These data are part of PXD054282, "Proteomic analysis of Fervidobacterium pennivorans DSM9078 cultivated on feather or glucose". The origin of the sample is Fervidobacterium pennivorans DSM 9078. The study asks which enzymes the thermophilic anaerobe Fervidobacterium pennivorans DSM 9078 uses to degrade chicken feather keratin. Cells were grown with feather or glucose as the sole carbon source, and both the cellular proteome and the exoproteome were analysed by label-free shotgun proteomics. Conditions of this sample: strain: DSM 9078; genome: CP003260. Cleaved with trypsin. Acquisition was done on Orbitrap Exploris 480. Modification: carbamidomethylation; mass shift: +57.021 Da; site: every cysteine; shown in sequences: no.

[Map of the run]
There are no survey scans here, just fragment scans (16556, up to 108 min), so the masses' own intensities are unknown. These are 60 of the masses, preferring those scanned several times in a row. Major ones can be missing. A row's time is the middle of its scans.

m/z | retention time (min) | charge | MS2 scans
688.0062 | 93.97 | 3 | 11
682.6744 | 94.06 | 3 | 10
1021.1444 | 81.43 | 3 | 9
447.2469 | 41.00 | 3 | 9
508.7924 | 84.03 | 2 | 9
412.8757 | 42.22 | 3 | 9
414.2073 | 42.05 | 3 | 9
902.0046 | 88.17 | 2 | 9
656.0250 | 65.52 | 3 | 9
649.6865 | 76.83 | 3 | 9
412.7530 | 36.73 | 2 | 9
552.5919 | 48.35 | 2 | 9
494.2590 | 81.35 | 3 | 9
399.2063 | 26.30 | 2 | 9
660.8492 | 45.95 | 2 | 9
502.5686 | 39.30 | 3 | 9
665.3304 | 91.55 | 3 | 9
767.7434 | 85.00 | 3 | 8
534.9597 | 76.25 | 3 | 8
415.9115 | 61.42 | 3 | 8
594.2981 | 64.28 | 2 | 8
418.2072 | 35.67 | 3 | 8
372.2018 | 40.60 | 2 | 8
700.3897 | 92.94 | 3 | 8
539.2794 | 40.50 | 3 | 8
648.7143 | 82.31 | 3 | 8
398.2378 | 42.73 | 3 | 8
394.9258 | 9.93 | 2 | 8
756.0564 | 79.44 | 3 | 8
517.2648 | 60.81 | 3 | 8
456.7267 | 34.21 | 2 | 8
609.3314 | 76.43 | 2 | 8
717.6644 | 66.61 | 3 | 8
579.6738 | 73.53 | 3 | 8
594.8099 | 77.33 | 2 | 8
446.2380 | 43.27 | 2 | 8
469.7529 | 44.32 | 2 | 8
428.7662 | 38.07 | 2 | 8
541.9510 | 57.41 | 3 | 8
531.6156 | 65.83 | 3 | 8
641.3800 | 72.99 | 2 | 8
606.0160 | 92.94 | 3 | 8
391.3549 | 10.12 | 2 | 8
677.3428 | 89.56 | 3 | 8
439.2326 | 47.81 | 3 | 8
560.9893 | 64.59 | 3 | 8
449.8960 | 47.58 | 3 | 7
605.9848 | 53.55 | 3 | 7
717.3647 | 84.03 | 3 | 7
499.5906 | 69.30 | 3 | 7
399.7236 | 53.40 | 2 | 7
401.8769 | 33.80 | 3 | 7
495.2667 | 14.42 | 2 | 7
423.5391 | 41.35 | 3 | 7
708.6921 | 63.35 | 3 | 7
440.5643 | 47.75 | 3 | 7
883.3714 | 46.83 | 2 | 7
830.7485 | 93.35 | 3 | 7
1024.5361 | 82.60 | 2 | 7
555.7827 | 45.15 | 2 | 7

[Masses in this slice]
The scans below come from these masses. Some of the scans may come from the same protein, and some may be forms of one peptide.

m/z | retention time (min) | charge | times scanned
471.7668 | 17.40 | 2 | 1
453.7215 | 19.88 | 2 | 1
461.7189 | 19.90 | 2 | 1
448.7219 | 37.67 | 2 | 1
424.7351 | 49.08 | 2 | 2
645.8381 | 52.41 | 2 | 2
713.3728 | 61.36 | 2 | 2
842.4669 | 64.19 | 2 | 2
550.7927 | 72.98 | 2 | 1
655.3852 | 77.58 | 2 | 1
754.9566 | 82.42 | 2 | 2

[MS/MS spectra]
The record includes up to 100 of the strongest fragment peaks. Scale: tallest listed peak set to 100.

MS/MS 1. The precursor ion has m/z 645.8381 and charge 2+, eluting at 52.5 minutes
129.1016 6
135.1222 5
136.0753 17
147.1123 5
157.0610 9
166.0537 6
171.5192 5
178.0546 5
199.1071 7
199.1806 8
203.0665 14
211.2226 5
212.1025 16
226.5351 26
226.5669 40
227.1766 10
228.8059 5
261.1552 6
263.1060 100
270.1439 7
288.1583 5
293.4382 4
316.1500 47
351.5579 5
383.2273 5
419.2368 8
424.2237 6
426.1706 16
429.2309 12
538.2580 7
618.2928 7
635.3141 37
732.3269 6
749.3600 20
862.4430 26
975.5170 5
Ion assignments: 316.1500 [b3]; 635.3141 [y5]; 862.4430 [y7]; 749.3600 [y6]; 136.0753 [imm(Y)]; 212.1025 [NP internal]; 203.0665 [b2]; 429.2309 [b4]; 227.1766 [LL internal]; 199.1806 [LL-CO internal]; 538.2580 [y4]; 618.2928 [y5-NH3]; 732.3269 [y6-NH3]; 424.2237 [y3]; 129.1016 [y1-H2O]; 261.1552 [y2]; 975.5170 [y8]; 147.1123 [y1]; 288.1583 [a3]
Sequence: SDLLLNPNYNK
Estimated probability: 99%
Alternative assignments: n/a
Protein: Carbohydrate ABC transporter substrate-binding protein, CUT1 family (Ferpe_1239, H9UCT4)

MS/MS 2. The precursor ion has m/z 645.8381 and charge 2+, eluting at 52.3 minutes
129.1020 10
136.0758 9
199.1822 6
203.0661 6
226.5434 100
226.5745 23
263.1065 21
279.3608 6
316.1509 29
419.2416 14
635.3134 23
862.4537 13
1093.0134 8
The same precursor as scan 1 and at about the same time. The peaks in common include scan 1's b2, b3, y5 and y7.
Ion assignments: 316.1509 [b3]; 635.3134 [y5]; 862.4537 [y7]; 129.1020 [y1-H2O]; 136.0758 [imm(Y)]; 203.0661 [b2]
Sequence: SDLLLNPNYNK
Estimated probability: 90%
Alternative assignments: n/a
Protein: Carbohydrate ABC transporter substrate-binding protein, CUT1 family (Ferpe_1239, H9UCT4)

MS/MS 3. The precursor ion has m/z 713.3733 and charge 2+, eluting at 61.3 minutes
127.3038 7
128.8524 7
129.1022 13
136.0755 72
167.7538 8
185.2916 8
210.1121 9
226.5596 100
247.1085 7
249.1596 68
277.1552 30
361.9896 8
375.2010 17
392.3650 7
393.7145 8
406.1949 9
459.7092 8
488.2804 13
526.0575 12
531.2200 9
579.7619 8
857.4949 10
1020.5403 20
Ion assignments: 136.0755 [imm(Y)]; 249.1596 [a2]; 277.1552 [b2]; 1020.5403 [y8]; 375.2010 [y3]; 488.2804 [y4]; 129.1022 [y1-H2O]; 857.4949 [y7]; 406.1949 [b3]
Sequence: YLEYQQLINNK
Estimated probability: 99%
Alternative assignments: n/a
Protein: Outer membrane protein (Ferpe_0327, H9UAC5)

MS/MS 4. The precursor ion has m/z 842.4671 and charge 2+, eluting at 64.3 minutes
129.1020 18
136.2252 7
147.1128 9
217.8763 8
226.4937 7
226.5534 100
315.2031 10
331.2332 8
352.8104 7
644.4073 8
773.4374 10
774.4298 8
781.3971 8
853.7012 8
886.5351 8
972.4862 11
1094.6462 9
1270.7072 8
Ion assignments: 129.1020 [y1-H2O]; 773.4374 [y7]; 147.1128 [y1]; 1270.7072 [y11]; 886.5351 [y8]; 781.3971 [b7-NH3]; 644.4073 [y6]; 331.2332 [y3]
Sequence: IAQTQQQIEAEILAK
Estimated probability: 90%
Alternative assignments: n/a
Protein: Outer membrane protein (Ferpe_0327, H9UAC5)

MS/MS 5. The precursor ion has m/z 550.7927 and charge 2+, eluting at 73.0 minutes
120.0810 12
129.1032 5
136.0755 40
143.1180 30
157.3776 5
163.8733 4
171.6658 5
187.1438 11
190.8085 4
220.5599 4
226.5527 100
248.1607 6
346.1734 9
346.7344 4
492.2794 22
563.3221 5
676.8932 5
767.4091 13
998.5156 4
Ion assignments: 136.0755 [imm(Y)]; 143.1180 [a2]; 492.2794 [y4]; 767.4091 [y7]; 120.0810 [imm(F)]; 346.1734 [PFT internal]; 248.1607 [y2]; 563.3221 [y5]; 129.1032 [y1-H2O]
Sequence: GIYGFAPFTK
Estimated probability: 90%
Alternative assignments: n/a
Protein: Carbohydrate ABC transporter substrate-binding protein, CUT1 family (Ferpe_1239, H9UCT4)

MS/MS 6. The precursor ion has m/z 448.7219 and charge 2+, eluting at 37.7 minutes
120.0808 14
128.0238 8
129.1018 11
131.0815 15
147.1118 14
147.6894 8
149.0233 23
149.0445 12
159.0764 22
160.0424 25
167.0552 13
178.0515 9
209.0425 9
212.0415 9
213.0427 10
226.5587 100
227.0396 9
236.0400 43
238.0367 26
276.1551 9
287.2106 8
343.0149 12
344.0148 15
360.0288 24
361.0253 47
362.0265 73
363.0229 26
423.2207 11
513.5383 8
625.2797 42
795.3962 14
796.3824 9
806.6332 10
Ion assignments: 625.2797 [y5]; 159.0764 [b2]; 131.0815 [a2]; 120.0808 [imm(F)]; 147.1118 [y1]; 795.3962 [y7]; 423.2207 [y3]; 129.1018 [y1-H2O]; 276.1551 [y2]
Sequence: TGISDFEK
Estimated probability: 99%
Alternative assignments: n/a
Protein: Carbohydrate ABC transporter substrate-binding protein, CUT1 family (Ferpe_1239, H9UCT4)

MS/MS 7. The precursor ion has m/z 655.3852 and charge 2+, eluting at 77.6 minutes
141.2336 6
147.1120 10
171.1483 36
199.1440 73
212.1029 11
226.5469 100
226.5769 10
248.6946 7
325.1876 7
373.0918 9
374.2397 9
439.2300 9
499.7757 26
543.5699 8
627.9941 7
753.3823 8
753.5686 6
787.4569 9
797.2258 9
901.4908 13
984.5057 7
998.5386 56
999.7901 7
Ion assignments: 199.1440 [b2]; 998.5386 [y8]; 171.1483 [a2]; 499.7757 [y8^2]; 901.4908 [y7]; 212.1029 [PN internal]; 147.1120 [y1]; 787.4569 [y6]; 439.2300 [PNLN internal]; 374.2397 [y3]; 325.1876 [IPN internal]
Sequence: VVIPNLNWQVK
Estimated probability: 99%
Alternative assignments: n/a
Protein: DUF4382 domain-containing protein (Ferpe_0803, H9UBM6)

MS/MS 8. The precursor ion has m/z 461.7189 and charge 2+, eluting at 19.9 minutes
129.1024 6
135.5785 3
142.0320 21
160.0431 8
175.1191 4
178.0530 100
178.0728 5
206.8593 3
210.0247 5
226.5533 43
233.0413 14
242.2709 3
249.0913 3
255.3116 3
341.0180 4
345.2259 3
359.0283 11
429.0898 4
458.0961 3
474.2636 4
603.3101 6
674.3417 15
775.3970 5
Ion assignments: 674.3417 [y6]; 603.3101 [y5]; 775.3970 [y7]; 474.2636 [y4]; 175.1191 [y1]; 345.2259 [y3]; 249.0913 [b2]
Sequence: M(+15.99)TAEEAVR
Estimated probability: 90%
Alternative assignments: n/a
Protein: Carbohydrate ABC transporter substrate-binding protein, CUT1 family (Ferpe_1239, H9UCT4)

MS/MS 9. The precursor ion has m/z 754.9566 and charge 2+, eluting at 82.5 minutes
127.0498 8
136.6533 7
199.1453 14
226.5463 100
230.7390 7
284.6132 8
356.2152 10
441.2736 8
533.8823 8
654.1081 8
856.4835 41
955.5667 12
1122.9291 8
Ion assignments: 856.4835 [y8]; 199.1453 [b2]; 955.5667 [y9]; 356.2152 [LEL internal]; 441.2736 [b4]
Sequence: VVLELVPSGNLLQK
Estimated probability: 90%
Alternative assignments: n/a
Protein: Carbohydrate ABC transporter substrate-binding protein, CUT1 family (Ferpe_1239, H9UCT4)

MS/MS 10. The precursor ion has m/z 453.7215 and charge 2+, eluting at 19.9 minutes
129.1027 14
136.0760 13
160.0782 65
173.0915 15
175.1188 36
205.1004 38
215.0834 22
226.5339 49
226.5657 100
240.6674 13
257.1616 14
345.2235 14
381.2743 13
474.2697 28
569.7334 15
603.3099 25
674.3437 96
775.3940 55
Relative to scan 8, this peptide measures about 15.99 Da lighter. Shared peaks include scan 8's y1, y3, y4, y5, y6 and y7.
Ion assignments: 674.3437 [y6]; 775.3940 [y7]; 205.1004 [a2]; 175.1188 [y1]; 474.2697 [y4]; 603.3099 [y5]; 215.0834 [b2-H2O]; 173.0915 [TA internal]; 257.1616 [y2-NH3]; 345.2235 [y3]
Sequence: MTAEEAVR
Estimated probability: 99%
Alternative assignments: n/a
Protein: Carbohydrate ABC transporter substrate-binding protein, CUT1 family (Ferpe_1239, H9UCT4)

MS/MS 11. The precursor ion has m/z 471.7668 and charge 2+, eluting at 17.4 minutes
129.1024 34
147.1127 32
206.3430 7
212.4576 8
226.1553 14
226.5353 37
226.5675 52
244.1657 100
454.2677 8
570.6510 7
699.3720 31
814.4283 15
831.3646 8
Ion assignments: 244.1657 [y2]; 129.1024 [y1-H2O]; 147.1127 [y1]; 699.3720 [b6]; 814.4283 [y7]; 226.1553 [y2-H2O]
Sequence: KDLINDPK
Estimated probability: 85%
Alternative assignments: something unlisted (15%)
Protein: Carbohydrate ABC transporter substrate-binding protein, CUT1 family (Ferpe_1239, H9UCT4)

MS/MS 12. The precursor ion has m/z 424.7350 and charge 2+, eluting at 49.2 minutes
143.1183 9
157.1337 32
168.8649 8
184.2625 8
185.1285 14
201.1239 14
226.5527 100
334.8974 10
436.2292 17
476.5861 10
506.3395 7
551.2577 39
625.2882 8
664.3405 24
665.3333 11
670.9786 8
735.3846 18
Ion assignments: 157.1337 [a2]; 664.3405 [y6]; 735.3846 [y7]; 185.1285 [b2]
Sequence: IAAFNQGK
Estimated probability: 90%
Alternative assignments: n/a
Protein: Carbohydrate ABC transporter substrate-binding protein, CUT1 family (Ferpe_1239, H9UCT4)

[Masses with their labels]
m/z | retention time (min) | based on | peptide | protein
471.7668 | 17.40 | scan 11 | KDLINDPK | Carbohydrate ABC transporter substrate-binding protein, CUT1 family (H9UCT4)
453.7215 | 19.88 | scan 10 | MTAEEAVR | Carbohydrate ABC transporter substrate-binding protein, CUT1 family (H9UCT4)
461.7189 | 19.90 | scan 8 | M(+15.99)TAEEAVR | Carbohydrate ABC transporter substrate-binding protein, CUT1 family (H9UCT4)
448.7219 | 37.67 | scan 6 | TGISDFEK | Carbohydrate ABC transporter substrate-binding protein, CUT1 family (H9UCT4)
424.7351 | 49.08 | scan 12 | IAAFNQGK | Carbohydrate ABC transporter substrate-binding protein, CUT1 family (H9UCT4)
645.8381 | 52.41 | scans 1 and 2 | SDLLLNPNYNK | Carbohydrate ABC transporter substrate-binding protein, CUT1 family (H9UCT4)
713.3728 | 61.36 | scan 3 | YLEYQQLINNK | Outer membrane protein (H9UAC5)
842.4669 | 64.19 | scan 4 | IAQTQQQIEAEILAK | Outer membrane protein (H9UAC5)
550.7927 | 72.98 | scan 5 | GIYGFAPFTK | Carbohydrate ABC transporter substrate-binding protein, CUT1 family (H9UCT4)
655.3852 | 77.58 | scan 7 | VVIPNLNWQVK | DUF4382 domain-containing protein (H9UBM6)
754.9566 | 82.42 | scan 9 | VVLELVPSGNLLQK | Carbohydrate ABC transporter substrate-binding protein, CUT1 family (H9UCT4)

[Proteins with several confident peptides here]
- Scans 1, 2, 5, 6, 8, 9, 10, 11 and 12: 7 peptides of Carbohydrate ABC transporter substrate-binding protein, CUT1 family (Ferpe_1239, H9UCT4). These scans cover residues 41-48, 54-67, 146-153, 186-195, 259-266, 351-361 and 404-411 of its 423 residues.
- Scans 3 and 4: 2 peptides of Outer membrane protein (Ferpe_0327, H9UAC5). These scans cover residues 78-103 of its 144 residues.